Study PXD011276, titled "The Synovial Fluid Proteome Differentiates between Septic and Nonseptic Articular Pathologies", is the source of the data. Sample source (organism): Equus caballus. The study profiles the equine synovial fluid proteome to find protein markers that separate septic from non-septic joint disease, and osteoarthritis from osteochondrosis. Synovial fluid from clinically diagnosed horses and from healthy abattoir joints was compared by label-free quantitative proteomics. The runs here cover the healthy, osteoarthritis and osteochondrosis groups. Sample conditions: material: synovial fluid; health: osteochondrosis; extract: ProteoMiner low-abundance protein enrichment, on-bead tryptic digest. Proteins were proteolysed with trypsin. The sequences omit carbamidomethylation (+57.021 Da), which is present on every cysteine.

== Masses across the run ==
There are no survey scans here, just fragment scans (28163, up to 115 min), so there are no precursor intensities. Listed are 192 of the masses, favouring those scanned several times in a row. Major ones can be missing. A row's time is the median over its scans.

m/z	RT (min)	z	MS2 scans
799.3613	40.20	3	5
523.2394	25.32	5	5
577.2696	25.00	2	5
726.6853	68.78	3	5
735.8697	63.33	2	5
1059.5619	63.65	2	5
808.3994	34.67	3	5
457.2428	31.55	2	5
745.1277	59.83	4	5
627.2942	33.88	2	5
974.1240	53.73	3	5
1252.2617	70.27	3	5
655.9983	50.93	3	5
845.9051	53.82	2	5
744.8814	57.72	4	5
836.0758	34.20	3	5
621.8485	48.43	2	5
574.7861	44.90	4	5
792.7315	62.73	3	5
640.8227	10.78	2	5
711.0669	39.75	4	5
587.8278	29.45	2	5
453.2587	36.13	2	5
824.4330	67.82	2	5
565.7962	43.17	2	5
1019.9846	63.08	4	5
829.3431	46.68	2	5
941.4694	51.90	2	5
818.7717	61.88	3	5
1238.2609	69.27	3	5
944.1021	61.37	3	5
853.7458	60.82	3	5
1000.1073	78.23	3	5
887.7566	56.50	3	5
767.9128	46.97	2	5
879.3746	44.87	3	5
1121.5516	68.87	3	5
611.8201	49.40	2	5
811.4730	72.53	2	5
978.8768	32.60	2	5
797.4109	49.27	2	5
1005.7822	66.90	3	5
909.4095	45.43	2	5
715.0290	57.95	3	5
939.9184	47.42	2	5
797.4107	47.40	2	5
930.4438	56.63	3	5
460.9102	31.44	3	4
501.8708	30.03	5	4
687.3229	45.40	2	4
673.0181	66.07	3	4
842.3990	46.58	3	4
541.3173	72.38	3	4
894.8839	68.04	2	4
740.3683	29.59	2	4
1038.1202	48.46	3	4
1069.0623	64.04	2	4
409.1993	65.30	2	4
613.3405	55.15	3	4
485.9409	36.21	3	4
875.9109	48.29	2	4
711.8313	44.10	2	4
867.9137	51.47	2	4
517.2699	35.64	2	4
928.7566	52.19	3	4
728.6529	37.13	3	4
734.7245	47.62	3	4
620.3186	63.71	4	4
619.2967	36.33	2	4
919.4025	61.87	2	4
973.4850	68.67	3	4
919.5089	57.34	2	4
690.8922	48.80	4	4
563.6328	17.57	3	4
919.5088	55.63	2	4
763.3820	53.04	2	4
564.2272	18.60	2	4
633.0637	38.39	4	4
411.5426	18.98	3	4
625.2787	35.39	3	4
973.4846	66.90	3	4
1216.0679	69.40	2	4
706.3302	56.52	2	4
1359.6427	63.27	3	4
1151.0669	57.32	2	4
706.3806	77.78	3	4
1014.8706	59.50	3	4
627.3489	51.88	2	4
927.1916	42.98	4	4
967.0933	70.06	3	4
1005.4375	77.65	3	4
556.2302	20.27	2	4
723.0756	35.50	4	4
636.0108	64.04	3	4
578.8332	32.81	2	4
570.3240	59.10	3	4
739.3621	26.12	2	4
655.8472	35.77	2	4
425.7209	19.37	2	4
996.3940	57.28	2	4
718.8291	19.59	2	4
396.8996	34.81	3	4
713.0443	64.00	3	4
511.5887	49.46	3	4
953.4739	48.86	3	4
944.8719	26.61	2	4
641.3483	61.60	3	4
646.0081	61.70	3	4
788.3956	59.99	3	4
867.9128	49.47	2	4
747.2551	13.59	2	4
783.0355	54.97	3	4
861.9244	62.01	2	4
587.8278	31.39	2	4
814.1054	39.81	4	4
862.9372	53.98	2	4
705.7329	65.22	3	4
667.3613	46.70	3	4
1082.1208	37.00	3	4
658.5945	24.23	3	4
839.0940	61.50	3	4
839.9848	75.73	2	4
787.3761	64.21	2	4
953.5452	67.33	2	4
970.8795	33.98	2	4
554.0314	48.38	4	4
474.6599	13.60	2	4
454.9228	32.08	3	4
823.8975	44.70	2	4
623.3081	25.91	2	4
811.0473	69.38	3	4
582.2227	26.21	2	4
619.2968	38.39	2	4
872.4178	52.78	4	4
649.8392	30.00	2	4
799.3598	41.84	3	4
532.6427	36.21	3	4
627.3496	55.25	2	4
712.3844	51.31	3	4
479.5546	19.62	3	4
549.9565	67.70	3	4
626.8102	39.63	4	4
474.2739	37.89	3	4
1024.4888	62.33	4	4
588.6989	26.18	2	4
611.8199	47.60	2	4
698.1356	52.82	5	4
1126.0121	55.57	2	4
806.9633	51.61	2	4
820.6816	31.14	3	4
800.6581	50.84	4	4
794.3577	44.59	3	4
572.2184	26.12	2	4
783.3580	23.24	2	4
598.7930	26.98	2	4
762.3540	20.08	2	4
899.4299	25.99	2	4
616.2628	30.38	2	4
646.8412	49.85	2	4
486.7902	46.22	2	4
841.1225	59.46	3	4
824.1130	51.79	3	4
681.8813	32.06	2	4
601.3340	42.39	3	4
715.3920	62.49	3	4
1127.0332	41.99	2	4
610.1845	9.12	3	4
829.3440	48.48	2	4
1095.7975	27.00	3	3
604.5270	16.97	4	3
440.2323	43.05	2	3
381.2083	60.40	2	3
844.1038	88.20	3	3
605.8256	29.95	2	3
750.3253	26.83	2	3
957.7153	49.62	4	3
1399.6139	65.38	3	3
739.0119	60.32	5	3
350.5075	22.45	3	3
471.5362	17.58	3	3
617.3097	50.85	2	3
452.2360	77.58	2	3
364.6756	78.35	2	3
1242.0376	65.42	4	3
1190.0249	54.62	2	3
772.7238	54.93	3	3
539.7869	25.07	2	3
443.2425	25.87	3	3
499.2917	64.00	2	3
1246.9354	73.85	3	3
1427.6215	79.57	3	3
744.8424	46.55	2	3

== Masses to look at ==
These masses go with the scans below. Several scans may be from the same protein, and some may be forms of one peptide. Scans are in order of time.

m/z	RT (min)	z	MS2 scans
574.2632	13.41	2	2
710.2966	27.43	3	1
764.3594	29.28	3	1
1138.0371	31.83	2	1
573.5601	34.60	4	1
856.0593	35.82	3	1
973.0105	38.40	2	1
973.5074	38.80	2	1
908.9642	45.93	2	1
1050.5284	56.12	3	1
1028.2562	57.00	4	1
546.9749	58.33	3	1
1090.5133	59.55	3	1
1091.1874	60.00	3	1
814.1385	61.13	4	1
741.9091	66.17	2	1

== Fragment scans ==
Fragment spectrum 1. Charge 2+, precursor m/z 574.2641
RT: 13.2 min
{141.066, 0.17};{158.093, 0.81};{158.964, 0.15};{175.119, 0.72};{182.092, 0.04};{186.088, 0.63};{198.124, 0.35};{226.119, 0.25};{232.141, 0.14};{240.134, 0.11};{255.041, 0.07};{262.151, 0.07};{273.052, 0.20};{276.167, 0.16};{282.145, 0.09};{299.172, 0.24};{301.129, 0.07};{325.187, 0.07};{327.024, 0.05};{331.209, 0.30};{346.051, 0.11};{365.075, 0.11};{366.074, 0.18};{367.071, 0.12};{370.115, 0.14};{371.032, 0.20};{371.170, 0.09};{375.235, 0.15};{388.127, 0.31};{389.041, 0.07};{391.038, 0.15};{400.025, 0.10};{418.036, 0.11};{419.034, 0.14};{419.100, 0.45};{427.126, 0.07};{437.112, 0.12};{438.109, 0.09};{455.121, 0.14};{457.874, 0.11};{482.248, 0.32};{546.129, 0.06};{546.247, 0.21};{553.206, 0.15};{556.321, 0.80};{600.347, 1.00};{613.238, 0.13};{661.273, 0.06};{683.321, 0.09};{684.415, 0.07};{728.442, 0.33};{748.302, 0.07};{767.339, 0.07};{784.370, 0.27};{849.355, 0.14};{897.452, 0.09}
Peak identities:
y1 175.119
y2 262.151
y4 546.247
y5 661.273
y6 748.302
y7 849.355
b2 186.088
b3 299.172
y4-CH4SO 482.248
b3-NH3 282.145
a2 158.093
Leading candidate: NAITSN[Deamidated]HM[Oxidation]SR - fairly confident / NAITSN[Deamidated]H[Oxidation]MSR - doubtful
The peaks do not settle the modification site.
From: Complement factor H (CFH, F6ZQ77)

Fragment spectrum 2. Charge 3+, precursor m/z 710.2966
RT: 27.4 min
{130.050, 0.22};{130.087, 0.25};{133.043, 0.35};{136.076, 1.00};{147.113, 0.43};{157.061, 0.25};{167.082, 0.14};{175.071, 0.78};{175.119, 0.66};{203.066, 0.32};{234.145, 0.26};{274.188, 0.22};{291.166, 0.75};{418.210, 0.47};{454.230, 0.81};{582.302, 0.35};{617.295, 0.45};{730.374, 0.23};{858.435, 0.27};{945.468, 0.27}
Peak identities:
y1 147.113
y2 234.145
y3 291.166
y4 454.230
y5 617.295
y6 730.374
y8 858.435
y9 945.468
b2 203.066
y1-NH3 130.087
a2 175.071
imm C(cam) 133.043
imm Y 136.076
Leading candidate: DSPPQDHSCCSGALYYGSK - confident
From: Inter-alpha-trypsin inhibitor heavy chain 2 (ITIH2, F7DAF6)

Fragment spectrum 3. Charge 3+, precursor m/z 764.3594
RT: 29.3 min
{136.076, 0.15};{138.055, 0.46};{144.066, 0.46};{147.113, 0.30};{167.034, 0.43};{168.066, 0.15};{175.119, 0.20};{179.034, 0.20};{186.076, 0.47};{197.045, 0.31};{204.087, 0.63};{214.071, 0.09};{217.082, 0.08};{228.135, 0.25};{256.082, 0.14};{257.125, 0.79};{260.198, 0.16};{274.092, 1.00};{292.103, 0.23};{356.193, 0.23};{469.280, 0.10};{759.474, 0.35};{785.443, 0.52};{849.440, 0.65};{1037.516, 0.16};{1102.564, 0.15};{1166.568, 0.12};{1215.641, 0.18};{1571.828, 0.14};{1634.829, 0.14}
Peak identities:
y1 175.119
y7 849.440
y9 1037.516
y10 1166.568
b3 257.125
b4 356.193
b5 469.280
y7-CH4SO 785.443
y10-CH4SO 1102.564
y11-CH4SO 1215.641
HexNAc fragment 138.055
HexNAc fragment 144.066
HexNAc-2H2O 168.066
HexNAc-H2O 186.076
HexNAc 204.087
NeuAc-H2O 274.092
NeuAc 292.103
Y0 1634.829
internal-ES 217.082
internal-QV 228.135
Leading candidate: GAQVLESTPPPHVM[Oxidation]R, carrying O-linked sugar of composition HexNAc1Hex1NeuAc1 (+656.228 Da) at an undetermined site - fairly confident
From: Inter-alpha-trypsin inhibitor heavy chain 2 (ITIH2, F7DAF6)

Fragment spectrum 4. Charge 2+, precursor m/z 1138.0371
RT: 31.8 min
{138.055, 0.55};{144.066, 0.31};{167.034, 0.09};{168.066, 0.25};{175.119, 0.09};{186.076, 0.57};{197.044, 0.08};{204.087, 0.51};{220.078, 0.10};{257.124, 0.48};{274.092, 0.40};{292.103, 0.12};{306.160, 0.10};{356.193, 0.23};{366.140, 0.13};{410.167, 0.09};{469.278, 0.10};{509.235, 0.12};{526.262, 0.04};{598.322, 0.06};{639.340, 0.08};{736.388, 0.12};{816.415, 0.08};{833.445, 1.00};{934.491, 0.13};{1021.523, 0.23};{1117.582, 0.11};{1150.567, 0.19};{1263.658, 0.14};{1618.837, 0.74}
Peak identities:
y1 175.119
y2 306.160
y5 639.340
y6 736.388
y7 833.445
y8 934.491
y9 1021.523
y10 1150.567
y11 1263.658
b3 257.124
b4 356.193
b5 469.278
b6 598.322
y7-NH3 816.415
HexNAc fragment 138.055
HexNAc fragment 144.066
HexNAc-2H2O 168.066
HexNAc-H2O 186.076
HexNAc 204.087
NeuAc-H2O 274.092
NeuAc 292.103
HexHexNAc 366.140
Y0 1618.837
Leading candidate: GAQVLESTPPPHVMR with O-linked sugar of composition HexNAc1Hex1NeuAc1 (+656.228 Da) (unlocalised) - fairly confident
From: Inter-alpha-trypsin inhibitor heavy chain 2 (ITIH2, F7DAF6)

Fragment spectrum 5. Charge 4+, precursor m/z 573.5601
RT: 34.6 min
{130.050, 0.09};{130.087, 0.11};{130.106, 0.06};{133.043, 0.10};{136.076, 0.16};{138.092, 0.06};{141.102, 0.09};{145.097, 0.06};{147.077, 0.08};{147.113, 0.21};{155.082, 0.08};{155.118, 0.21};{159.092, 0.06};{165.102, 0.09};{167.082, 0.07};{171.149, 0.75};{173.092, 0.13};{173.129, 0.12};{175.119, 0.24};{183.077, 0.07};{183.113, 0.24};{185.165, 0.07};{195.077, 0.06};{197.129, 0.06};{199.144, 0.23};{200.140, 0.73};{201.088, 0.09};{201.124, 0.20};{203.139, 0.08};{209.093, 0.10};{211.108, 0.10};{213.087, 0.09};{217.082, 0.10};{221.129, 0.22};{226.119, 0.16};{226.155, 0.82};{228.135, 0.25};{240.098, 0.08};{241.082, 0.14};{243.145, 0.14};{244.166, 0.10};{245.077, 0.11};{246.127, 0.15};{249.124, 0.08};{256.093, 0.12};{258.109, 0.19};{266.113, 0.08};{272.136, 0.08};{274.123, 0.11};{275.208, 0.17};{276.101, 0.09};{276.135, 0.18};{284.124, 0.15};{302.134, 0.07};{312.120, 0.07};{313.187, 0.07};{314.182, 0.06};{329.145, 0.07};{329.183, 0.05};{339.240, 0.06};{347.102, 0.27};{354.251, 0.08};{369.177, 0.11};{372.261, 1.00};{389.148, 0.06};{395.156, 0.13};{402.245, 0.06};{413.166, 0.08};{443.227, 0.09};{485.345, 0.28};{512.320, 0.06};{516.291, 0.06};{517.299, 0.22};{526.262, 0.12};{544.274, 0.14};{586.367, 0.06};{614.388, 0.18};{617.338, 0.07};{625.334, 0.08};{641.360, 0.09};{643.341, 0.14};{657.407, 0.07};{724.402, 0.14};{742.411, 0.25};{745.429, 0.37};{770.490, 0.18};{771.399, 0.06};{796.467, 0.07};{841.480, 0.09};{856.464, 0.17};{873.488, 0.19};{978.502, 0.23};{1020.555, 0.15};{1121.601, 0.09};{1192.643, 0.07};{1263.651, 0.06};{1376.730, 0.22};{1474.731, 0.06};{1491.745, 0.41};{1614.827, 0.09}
Peak identities:
y1 147.113
y2 275.208
y3 372.261
y4 485.345
y5 614.388
y6 745.429
y7 873.488
y8 1020.555
y9 1121.601
y10 1192.643
b2 199.144
b3 313.187
b5 512.320
b6 641.360
b7 742.411
b8 841.480
y1-NH3 130.087
y3-H2O 354.251
y7-NH3 856.464
b7-H2O 724.402
a2 171.149
internal-AET-H2O 284.124
internal-AET 302.134
internal-NKA 314.182
internal-QEA 329.145
internal-KAE 329.183
internal-LPK 339.240
internal-QME 389.148
internal-NKAE 443.227
Leading candidate: VVNKAETVQEATFQMELPKK selected as M+1 - confident
From: Inter-alpha-trypsin inhibitor heavy chain 4 (ITIH4, A0A3Q2H3F6)

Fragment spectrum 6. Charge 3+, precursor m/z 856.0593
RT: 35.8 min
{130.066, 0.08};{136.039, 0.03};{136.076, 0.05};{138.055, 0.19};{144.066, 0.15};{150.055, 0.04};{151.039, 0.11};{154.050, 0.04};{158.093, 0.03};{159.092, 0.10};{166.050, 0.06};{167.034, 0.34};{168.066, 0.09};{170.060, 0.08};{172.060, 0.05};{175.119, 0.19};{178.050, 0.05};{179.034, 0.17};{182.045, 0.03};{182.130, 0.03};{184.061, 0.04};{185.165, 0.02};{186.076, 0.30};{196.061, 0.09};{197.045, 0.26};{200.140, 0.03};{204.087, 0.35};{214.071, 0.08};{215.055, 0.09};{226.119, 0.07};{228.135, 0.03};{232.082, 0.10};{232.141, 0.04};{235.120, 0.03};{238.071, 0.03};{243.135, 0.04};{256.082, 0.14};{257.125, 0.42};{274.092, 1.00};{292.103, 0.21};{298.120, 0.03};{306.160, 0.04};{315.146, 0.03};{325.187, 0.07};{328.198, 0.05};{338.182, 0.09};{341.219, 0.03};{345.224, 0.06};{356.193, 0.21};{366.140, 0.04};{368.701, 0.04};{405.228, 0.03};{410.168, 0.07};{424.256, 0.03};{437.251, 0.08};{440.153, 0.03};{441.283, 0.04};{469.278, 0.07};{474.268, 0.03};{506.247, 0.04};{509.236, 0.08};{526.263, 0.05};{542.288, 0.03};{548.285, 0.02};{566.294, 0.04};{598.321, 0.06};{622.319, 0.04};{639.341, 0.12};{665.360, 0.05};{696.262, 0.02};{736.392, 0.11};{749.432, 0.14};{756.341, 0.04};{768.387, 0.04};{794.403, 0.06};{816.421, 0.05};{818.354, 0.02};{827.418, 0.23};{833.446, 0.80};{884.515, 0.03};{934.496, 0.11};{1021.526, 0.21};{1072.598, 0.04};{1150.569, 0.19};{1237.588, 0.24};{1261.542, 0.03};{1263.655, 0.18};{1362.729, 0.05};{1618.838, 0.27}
Peak identities:
y1 175.119
y2 306.160
y3 405.228
y4 542.288
y5 639.341
y6 736.392
y6++ 368.701
y7 833.446
y8 934.496
y9 1021.526
y10 1150.569
y11 1263.655
y12 1362.729
b3 257.125
b4 356.193
b5 469.278
b6 598.321
y1-NH3 158.093
y5-NH3 622.319
y7-NH3 816.421
b4-H2O 338.182
b8-H2O 768.387
a4 328.198
a5 441.283
HexNAc fragment 138.055
HexNAc fragment 144.066
HexNAc-2H2O 168.066
HexNAc-H2O 186.076
HexNAc 204.087
NeuAc-H2O 274.092
NeuAc 292.103
HexHexNAc 366.140
Y0 1618.838
internal-QV-CO 200.140
internal-QV 228.135
internal-PH 235.120
internal-LE 243.135
internal-QVL 341.219
Leading candidate: GAQVLESTPPPHVMR and O-linked sugar of composition HexNAc1Hex1NeuAc2 (+947.323 Da), position not fixed by the fragments - fairly confident
From: Inter-alpha-trypsin inhibitor heavy chain 2 (ITIH2, F7DAF6)

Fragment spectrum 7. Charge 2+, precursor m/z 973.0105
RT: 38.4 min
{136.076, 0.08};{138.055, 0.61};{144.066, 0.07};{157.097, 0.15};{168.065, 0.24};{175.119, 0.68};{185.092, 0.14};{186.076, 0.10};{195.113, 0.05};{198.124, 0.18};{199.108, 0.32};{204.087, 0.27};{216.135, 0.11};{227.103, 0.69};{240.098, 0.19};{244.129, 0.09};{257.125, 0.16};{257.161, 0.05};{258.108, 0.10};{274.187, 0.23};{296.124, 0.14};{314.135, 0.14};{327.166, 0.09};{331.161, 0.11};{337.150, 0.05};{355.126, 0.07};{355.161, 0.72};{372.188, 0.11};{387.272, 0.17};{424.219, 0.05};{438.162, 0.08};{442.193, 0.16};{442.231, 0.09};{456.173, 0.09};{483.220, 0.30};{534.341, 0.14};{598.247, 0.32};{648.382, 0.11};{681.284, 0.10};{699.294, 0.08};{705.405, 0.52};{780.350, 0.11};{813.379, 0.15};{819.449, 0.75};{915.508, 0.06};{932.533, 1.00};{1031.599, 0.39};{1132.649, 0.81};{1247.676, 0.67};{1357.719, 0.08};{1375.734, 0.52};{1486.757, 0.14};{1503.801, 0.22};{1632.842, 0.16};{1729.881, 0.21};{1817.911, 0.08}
Peak identities:
y1 175.119
y2 274.187
y3 387.272
y4 534.341
y5 648.382
y6 705.405
y7 819.449
y8 932.533
y9 1031.599
y10 1132.649
y11 1247.676
y12 1375.734
y13 1503.801
y14 1632.842
y15 1729.881
b2 216.135
b4 442.231
b7 813.379
y2-NH3 257.161
y8-NH3 915.508
y12-H2O 1357.719
y13-NH3 1486.757
b2-H2O 198.124
b2-NH3 199.108
b4-H2O 424.219
internal-SP-CO 157.097
internal-SP 185.092
internal-PE 227.103
internal-EQ-H2O 240.098
internal-QQ 257.125
internal-EQ 258.108
internal-SPE-H2O 296.124
internal-SPE 314.135
internal-PEQ-H2O 337.150
internal-PEQ 355.161
internal-SPEQ 442.193
internal-PEQQ 483.220
internal-PEQQD 598.247
internal-PEQQDT 699.294
Leading candidate: KSPEQQDTVLNGNFIVR - confident
From: Inter-alpha-trypsin inhibitor heavy chain 4 (ITIH4, A0A3Q2H3F6)

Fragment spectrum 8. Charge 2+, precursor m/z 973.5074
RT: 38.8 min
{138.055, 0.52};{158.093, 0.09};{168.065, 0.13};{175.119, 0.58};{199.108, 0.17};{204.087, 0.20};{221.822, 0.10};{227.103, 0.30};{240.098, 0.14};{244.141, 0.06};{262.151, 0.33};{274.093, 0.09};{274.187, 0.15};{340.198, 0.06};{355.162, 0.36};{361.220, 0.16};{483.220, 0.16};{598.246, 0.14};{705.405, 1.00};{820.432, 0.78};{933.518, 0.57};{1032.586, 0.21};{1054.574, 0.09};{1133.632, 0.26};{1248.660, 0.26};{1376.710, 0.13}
Relative to scan 7, the neutral mass is about 0.99 Da heavier. Recurring here: scan 7's y1, y2 and y6. Shifted by that mass: that scan's y7 to 820.432, y8 to 933.518, y9 to 1032.586, y10 to 1133.632, y11 to 1248.660.
Peak identities:
y1 175.119
y2 274.187
y6 705.405
y7 820.432
y8 933.518
y9 1032.586
y10 1133.632
y11 1248.660
y12 1376.710
y1-NH3 158.093
b2-NH3 199.108
internal-PE 227.103
internal-PEQ 355.162
internal-PEQQ 483.220
internal-PEQQD 598.246
Leading candidate: KSPEQQDTVLN[Deamidated]GNFIVR - confident
From: Inter-alpha-trypsin inhibitor heavy chain 4 (ITIH4, A0A3Q2H3F6)

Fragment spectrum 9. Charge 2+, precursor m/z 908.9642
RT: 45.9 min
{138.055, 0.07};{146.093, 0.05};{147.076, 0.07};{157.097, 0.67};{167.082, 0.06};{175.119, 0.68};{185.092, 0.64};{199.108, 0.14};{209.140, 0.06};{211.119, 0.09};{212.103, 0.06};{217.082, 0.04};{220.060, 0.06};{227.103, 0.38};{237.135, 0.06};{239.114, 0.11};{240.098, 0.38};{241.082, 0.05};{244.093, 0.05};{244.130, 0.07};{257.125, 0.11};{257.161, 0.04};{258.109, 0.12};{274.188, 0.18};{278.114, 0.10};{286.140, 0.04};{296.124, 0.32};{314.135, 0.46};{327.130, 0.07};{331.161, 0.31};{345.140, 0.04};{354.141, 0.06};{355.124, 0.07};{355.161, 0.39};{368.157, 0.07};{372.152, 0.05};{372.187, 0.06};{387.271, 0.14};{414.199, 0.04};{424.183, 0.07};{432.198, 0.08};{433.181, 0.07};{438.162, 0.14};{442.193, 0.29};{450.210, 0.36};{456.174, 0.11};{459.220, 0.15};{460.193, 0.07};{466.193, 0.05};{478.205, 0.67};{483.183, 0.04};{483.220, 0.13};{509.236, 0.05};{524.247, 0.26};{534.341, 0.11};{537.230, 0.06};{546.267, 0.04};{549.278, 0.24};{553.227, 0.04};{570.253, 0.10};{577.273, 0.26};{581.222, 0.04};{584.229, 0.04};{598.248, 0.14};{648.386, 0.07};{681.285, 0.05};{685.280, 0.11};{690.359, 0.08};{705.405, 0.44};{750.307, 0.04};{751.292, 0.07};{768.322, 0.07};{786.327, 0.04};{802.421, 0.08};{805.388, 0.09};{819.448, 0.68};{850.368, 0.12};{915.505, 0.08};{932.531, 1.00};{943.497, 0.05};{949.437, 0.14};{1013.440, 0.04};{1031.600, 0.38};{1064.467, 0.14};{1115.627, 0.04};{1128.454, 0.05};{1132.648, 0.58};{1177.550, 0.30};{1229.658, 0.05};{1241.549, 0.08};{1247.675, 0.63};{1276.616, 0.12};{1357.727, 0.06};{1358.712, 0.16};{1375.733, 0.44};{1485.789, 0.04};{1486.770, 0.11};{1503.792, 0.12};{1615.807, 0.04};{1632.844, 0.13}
Against scan 7, the neutral mass is about 128.09 Da lighter. Shared peaks include scan 7's y7, y8, y9, y10, y11, y12, y13 and y14. Moved by the same mass: that scan's b4 to 314.135 (b3 here), b7 to 685.280 (b6 here).
Peak identities:
y1 175.119
y2 274.188
y3 387.271
y4 534.341
y5 648.386
y6 705.405
y7 819.448
y8 932.531
y9 1031.600
y10 1132.648
y11 1247.675
y12 1375.733
y13 1503.792
y14 1632.844
b2 185.092
b3 314.135
b4 442.193
b5 570.253
b6 685.280
b7 786.327
y2-NH3 257.161
y7-NH3 802.421
y8-NH3 915.505
y10-NH3 1115.627
y11-H2O 1229.658
y12-H2O 1357.727
y12-NH3 1358.712
y13-H2O 1485.789
y13-NH3 1486.770
y14-NH3 1615.807
b2-H2O 167.082
b3-H2O 296.124
b4-H2O 424.183
b5-NH3 553.227
b7-H2O 768.322
a2 157.097
a3 286.140
a4 414.199
internal-PE-CO 199.108
internal-DT 217.082
internal-PE 227.103
internal-EQ-H2O 240.098
internal-QD 244.093
internal-QQ 257.125
internal-EQ 258.109
internal-QDT-H2O 327.130
internal-QDT 345.140
internal-PEQ 355.161
internal-QQD 372.152
internal-NGNF 433.181
internal-PEQQ 483.220
internal-PEQQD 598.248
Leading candidate: SPEQQDTVLNGNFIVR - confident
From: Inter-alpha-trypsin inhibitor heavy chain 4 (ITIH4, A0A3Q2H3F6)

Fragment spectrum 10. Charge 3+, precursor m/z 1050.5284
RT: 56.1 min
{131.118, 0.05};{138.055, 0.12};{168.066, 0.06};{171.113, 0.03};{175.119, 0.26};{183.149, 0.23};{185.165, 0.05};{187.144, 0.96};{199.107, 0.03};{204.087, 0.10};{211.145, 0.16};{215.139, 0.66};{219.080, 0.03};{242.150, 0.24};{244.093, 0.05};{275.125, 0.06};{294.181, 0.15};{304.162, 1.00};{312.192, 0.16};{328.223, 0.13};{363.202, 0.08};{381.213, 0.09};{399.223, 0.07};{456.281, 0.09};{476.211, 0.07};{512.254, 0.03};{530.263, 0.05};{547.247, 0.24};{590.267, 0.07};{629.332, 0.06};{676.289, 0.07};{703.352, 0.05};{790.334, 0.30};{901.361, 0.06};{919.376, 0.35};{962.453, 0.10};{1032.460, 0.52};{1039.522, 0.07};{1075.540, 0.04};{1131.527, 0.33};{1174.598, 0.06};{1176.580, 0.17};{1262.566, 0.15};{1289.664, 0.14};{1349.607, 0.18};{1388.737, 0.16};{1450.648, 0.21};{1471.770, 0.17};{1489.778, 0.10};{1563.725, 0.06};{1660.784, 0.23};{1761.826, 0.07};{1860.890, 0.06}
Peak identities:
y1 175.119
y2 304.162
y4 476.211
y5 547.247
y6 676.289
y7 790.334
y8 919.376
y9 1032.460
y10 1131.527
y11 1262.566
y12 1349.607
y13 1450.648
y14 1563.725
y15 1660.784
y16 1761.826
y17 1860.890
b2 215.139
b3 328.223
b4 456.281
b9 1039.522
b10 1176.580
b11 1289.664
b12 1388.737
b13 1489.778
y8-H2O 901.361
b13-H2O 1471.770
a2 187.144
internal-TP-CO 171.113
internal-PL-CO 183.149
internal-TP 199.107
internal-PL 211.145
internal-MS 219.080
internal-LQ 242.150
internal-EN 244.093
internal-HH 275.125
internal-TPL-H2O 294.181
internal-TPL 312.192
internal-PLTS 399.223
internal-PLTSM 530.263
internal-PLTSMV 629.332
Leading candidate: TILQMSLDHHIVTPLTSMVIENEAGDER - confident
From: Inter-alpha-trypsin inhibitor heavy chain 2 (ITIH2, F7DAF6)

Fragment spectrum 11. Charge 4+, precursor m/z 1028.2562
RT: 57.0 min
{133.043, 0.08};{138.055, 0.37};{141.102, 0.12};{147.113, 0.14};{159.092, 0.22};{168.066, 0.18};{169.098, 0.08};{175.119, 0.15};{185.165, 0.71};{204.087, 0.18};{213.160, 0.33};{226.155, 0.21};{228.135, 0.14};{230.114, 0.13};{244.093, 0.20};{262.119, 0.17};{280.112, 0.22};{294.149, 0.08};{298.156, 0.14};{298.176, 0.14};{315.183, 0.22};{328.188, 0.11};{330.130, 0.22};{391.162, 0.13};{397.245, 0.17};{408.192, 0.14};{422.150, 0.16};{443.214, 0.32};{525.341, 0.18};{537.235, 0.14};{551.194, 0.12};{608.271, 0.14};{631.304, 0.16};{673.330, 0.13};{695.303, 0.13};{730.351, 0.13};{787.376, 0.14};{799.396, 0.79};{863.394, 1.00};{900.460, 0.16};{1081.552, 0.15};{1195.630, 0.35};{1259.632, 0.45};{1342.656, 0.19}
Peak identities:
y1 147.113
y2 294.149
y3 408.192
y4 537.235
y5 608.271
y6 695.303
y8 863.394
y12 1259.632
b2 213.160
b3 328.188
b4 443.214
b10 1081.552
b12 1342.656
y3-NH3 391.162
y6-CH4SO 631.304
y8-CH4SO 799.396
y12-CH4SO 1195.630
a2 185.165
internal-PA-CO 141.102
internal-PA 169.098
internal-PK 226.155
internal-NL 228.135
internal-TQ 230.114
internal-DQ 244.093
internal-FN 262.119
internal-PSL 298.176
internal-WK 315.183
internal-VDD 330.130
internal-PSLV 397.245
internal-CFN 422.150
internal-CFNE 551.194
internal-PKDQFN 730.351
imm C(cam) 133.043
imm W 159.092
Leading candidate: IVDDLGPKDQFNLVCFNEEATQWKPSLVPASAENM[Oxidation]K selected as M+3 - fairly confident
From: Inter-alpha-trypsin inhibitor heavy chain 4 (ITIH4, A0A3Q2H3F6)

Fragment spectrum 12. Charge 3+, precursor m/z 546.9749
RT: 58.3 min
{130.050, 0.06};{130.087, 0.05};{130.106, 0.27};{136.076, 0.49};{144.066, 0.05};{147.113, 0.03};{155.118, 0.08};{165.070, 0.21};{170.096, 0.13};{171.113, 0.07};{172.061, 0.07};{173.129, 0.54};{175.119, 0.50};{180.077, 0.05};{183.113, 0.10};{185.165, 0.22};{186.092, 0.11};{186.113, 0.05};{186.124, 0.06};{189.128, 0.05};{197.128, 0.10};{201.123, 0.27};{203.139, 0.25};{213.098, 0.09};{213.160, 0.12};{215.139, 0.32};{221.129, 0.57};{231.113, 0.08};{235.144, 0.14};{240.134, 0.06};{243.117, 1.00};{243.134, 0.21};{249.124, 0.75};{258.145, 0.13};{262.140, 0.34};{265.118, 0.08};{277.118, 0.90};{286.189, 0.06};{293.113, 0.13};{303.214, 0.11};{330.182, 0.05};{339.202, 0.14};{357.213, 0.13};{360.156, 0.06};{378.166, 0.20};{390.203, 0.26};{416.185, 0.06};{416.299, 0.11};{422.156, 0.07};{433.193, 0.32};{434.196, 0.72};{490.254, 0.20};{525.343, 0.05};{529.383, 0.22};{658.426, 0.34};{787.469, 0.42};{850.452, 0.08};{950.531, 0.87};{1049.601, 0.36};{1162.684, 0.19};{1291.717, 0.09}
Peak identities:
y1 175.119
y2 303.214
y3 416.299
y4 529.383
y5 658.426
y6 787.469
y7 950.531
y8 1049.601
y9 1162.684
y10 1291.717
b2 201.123
y2-NH3 286.189
b2-H2O 183.113
b3-H2O 330.182
a2 173.129
internal-TFE-H2O 360.156
internal-TFE 378.166
internal-FEL 390.203
internal-YEE 422.156
imm Y 136.076
Leading candidate: VTFELVYEELLKR - confident
From: Inter-alpha-trypsin inhibitor heavy chain 4 (ITIH4, A0A3Q2H3F6)

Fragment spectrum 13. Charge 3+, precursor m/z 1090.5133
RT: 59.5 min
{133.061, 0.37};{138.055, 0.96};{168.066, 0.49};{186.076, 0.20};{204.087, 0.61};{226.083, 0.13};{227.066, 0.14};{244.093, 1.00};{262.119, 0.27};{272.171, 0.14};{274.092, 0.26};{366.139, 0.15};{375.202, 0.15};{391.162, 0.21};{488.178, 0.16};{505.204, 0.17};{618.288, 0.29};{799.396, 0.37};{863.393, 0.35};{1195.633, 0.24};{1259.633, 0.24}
Peak identities:
y8 863.393
y12 1259.633
b2 244.093
b3 391.162
b4 505.204
b5 618.288
y8-CH4SO 799.396
y12-CH4SO 1195.633
b2-H2O 226.083
b2-NH3 227.066
b4-NH3 488.178
internal-FNL 375.202
Leading candidate: DQFNLVCFNEEATQWKPSLVPASAENM[Oxidation]K - tentative
From: Inter-alpha-trypsin inhibitor heavy chain 4 (ITIH4, A0A3Q2H3F6), if the peptide is right

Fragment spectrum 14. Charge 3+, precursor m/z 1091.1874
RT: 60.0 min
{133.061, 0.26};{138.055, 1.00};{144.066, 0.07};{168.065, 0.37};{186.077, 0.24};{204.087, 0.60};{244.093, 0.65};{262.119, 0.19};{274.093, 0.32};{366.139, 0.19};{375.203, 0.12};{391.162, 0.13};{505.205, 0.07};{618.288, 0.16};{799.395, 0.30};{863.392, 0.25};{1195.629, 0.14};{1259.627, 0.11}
Peak identities:
y8 863.392
y12 1259.627
b2 244.093
b3 391.162
b4 505.205
b5 618.288
y8-CH4SO 799.395
y12-CH4SO 1195.629
internal-FNL 375.203
Leading candidate: DQFNLVCFNEEATQWKPSLVPASAENM[Oxidation]K selected as M+2 - tentative / DQFNLVCFNEEATQWKPSLVP[Oxidation]ASAENMK selected as M+2 - doubtful
The peaks do not settle the modification site.
From: Inter-alpha-trypsin inhibitor heavy chain 4 (ITIH4, A0A3Q2H3F6), if the peptide is right

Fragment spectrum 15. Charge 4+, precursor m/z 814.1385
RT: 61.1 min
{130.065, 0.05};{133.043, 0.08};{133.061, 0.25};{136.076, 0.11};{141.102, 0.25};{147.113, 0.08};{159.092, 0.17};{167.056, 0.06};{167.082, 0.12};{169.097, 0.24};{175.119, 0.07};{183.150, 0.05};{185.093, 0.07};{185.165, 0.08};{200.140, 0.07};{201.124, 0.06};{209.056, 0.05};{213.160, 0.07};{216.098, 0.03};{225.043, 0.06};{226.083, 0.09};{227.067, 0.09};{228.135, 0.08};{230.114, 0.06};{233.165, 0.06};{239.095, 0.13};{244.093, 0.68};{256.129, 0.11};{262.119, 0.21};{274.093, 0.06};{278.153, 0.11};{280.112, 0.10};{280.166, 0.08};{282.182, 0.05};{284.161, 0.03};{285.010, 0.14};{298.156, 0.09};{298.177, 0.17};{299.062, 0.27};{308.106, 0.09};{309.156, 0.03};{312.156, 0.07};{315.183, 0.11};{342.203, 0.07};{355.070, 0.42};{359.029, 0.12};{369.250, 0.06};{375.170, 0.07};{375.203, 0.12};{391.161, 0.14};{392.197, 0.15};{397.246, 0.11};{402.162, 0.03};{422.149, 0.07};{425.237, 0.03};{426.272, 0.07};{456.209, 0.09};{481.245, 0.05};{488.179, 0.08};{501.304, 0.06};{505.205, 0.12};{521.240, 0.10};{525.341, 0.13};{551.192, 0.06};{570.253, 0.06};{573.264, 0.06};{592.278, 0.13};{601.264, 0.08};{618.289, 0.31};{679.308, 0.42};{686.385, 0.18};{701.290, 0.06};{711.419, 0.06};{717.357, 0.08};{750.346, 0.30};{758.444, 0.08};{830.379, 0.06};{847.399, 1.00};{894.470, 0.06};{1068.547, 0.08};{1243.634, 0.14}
Peak identities:
y1 147.113
y2 278.153
y3 392.197
y4 521.240
y5 592.278
y6 679.308
y7 750.346
y8 847.399
y12 1243.634
b2 244.093
b3 391.161
b4 505.205
b5 618.289
b6 717.357
y3-NH3 375.170
y8-NH3 830.379
b2-H2O 226.083
b2-NH3 227.067
b4-NH3 488.179
b5-NH3 601.264
a2 216.098
internal-PA-CO 141.102
internal-PS-H2O 167.082
internal-PA 169.097
internal-PS 185.093
internal-LV-CO 185.165
internal-NL-CO 200.140
internal-SL 201.124
internal-LV 213.160
internal-NL 228.135
internal-TQ 230.114
internal-PAS 256.129
internal-FN 262.119
internal-CF-CO 280.112
internal-PSL-H2O 280.166
internal-PSL 298.177
internal-CF 308.106
internal-WK 315.183
internal-FNL 375.203
internal-PSLV 397.246
internal-SAEN 402.162
internal-CFN 422.149
internal-KPSL 426.272
internal-PASAE 456.209
internal-CFNE 551.192
internal-PASAEN 570.253
imm C(cam) 133.043
imm W 159.092
Leading candidate: DQFNLVCFNEEATQWKPSLVPASAENMK - confident
From: Inter-alpha-trypsin inhibitor heavy chain 4 (ITIH4, A0A3Q2H3F6)

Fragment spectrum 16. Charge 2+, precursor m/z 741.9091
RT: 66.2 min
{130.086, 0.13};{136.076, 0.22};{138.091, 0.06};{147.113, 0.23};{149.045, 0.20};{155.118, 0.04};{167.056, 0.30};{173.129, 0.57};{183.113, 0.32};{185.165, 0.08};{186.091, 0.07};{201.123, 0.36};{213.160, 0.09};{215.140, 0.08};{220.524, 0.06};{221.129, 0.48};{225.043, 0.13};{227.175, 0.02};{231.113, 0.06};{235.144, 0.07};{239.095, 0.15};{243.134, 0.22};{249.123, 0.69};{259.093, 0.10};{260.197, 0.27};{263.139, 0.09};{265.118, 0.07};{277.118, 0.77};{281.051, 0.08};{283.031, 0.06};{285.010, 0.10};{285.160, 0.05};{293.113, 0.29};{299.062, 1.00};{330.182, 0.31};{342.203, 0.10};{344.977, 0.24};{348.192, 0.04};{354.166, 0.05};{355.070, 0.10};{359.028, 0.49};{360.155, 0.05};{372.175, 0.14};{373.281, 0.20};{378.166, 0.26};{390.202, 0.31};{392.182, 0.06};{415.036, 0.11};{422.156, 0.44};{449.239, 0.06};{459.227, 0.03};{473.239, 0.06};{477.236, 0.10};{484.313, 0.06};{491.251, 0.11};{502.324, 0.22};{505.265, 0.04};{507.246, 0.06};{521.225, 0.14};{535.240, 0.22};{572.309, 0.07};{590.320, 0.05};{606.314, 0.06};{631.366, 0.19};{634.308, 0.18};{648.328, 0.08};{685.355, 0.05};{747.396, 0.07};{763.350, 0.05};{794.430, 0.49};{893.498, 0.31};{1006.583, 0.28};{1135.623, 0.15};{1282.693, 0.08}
Compared with scan 12, the neutral mass is about 156.10 Da lighter. Recurring here: scan 12's b2. Moved by the same mass: scan 12's y2 to 147.113 (y1 here), y3 to 260.197 (y2 here), y4 to 373.281 (y3 here), y5 to 502.324 (y4 here), y6 to 631.366 (y5 here).
Peak identities:
y1 147.113
y2 260.197
y3 373.281
y4 502.324
y5 631.366
y6 794.430
y7 893.498
y8 1006.583
y9 1135.623
y10 1282.693
b2 201.123
b3 348.192
b4 477.236
b5 590.320
y1-NH3 130.086
y4-H2O 484.313
b2-H2O 183.113
b3-H2O 330.182
b4-H2O 459.227
b5-H2O 572.309
a2 173.129
a4 449.239
internal-ELV 342.203
internal-EEL-H2O 354.166
internal-TFE-H2O 360.155
internal-EEL 372.175
internal-TFE 378.166
internal-FEL 390.202
internal-VYE 392.182
internal-YEE 422.156
internal-TFEL 491.251
internal-ELVY 505.265
internal-VYEE 521.225
internal-YEEL 535.240
imm Y 136.076
Leading candidate: VTFELVYEELLK - confident
From: Inter-alpha-trypsin inhibitor heavy chain 4 (ITIH4, A0A3Q2H3F6)

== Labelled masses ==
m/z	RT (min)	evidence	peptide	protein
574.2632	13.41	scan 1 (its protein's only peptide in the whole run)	NAITSN[Deamidated]HM[Oxidation]SR (site uncertain)	CFH (rests on one peptide)
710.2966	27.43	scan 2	DSPPQDHSCCSGALYYGSK	ITIH2
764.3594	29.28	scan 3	GAQVLESTPPPHVM[Oxidation]R plus O-linked sugar of composition HexNAc1Hex1NeuAc1 (+656.228 Da), site not determined	ITIH2
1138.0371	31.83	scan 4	GAQVLESTPPPHVMR with O-linked sugar of composition HexNAc1Hex1NeuAc1 (+656.228 Da); the site is not settled	ITIH2
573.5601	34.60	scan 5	VVNKAETVQEATFQMELPKK selected as M+1	ITIH4
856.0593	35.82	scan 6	GAQVLESTPPPHVMR plus O-linked sugar of composition HexNAc1Hex1NeuAc2 (+947.323 Da), site not determined	ITIH2
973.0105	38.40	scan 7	KSPEQQDTVLNGNFIVR	ITIH4
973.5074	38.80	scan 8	KSPEQQDTVLN[Deamidated]GNFIVR	ITIH4
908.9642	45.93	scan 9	SPEQQDTVLNGNFIVR	ITIH4
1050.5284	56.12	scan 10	TILQMSLDHHIVTPLTSMVIENEAGDER	ITIH2
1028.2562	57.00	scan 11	IVDDLGPKDQFNLVCFNEEATQWKPSLVPASAENM[Oxidation]K selected as M+3	ITIH4
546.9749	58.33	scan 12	VTFELVYEELLKR	ITIH4
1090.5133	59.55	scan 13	DQFNLVCFNEEATQWKPSLVPASAENM[Oxidation]K (uncertain)	ITIH4, if the peptide is right
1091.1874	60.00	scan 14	DQFNLVCFNEEATQWKPSLVPASAENM[Oxidation]K selected as M+2 (uncertain)	ITIH4, if the peptide is right
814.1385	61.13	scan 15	DQFNLVCFNEEATQWKPSLVPASAENMK	ITIH4
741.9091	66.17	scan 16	VTFELVYEELLK	ITIH4

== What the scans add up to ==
- Scans 2, 3, 4, 6 and 10: 3 peptides of Inter-alpha-trypsin inhibitor heavy chain 2 (ITIH2, F7DAF6). These scans cover residues 611-638, 642-660 and 684-698 of its 946 residues.
- Scans 5, 7, 8, 9, 11, 12, 15 and 16: 7 peptides of Inter-alpha-trypsin inhibitor heavy chain 4 (ITIH4, A0A3Q2H3F6). These scans cover residues 133-152, 216-228, 300-316 and 376-411 of its 984 residues. Scans 13 and 14 may belong here too.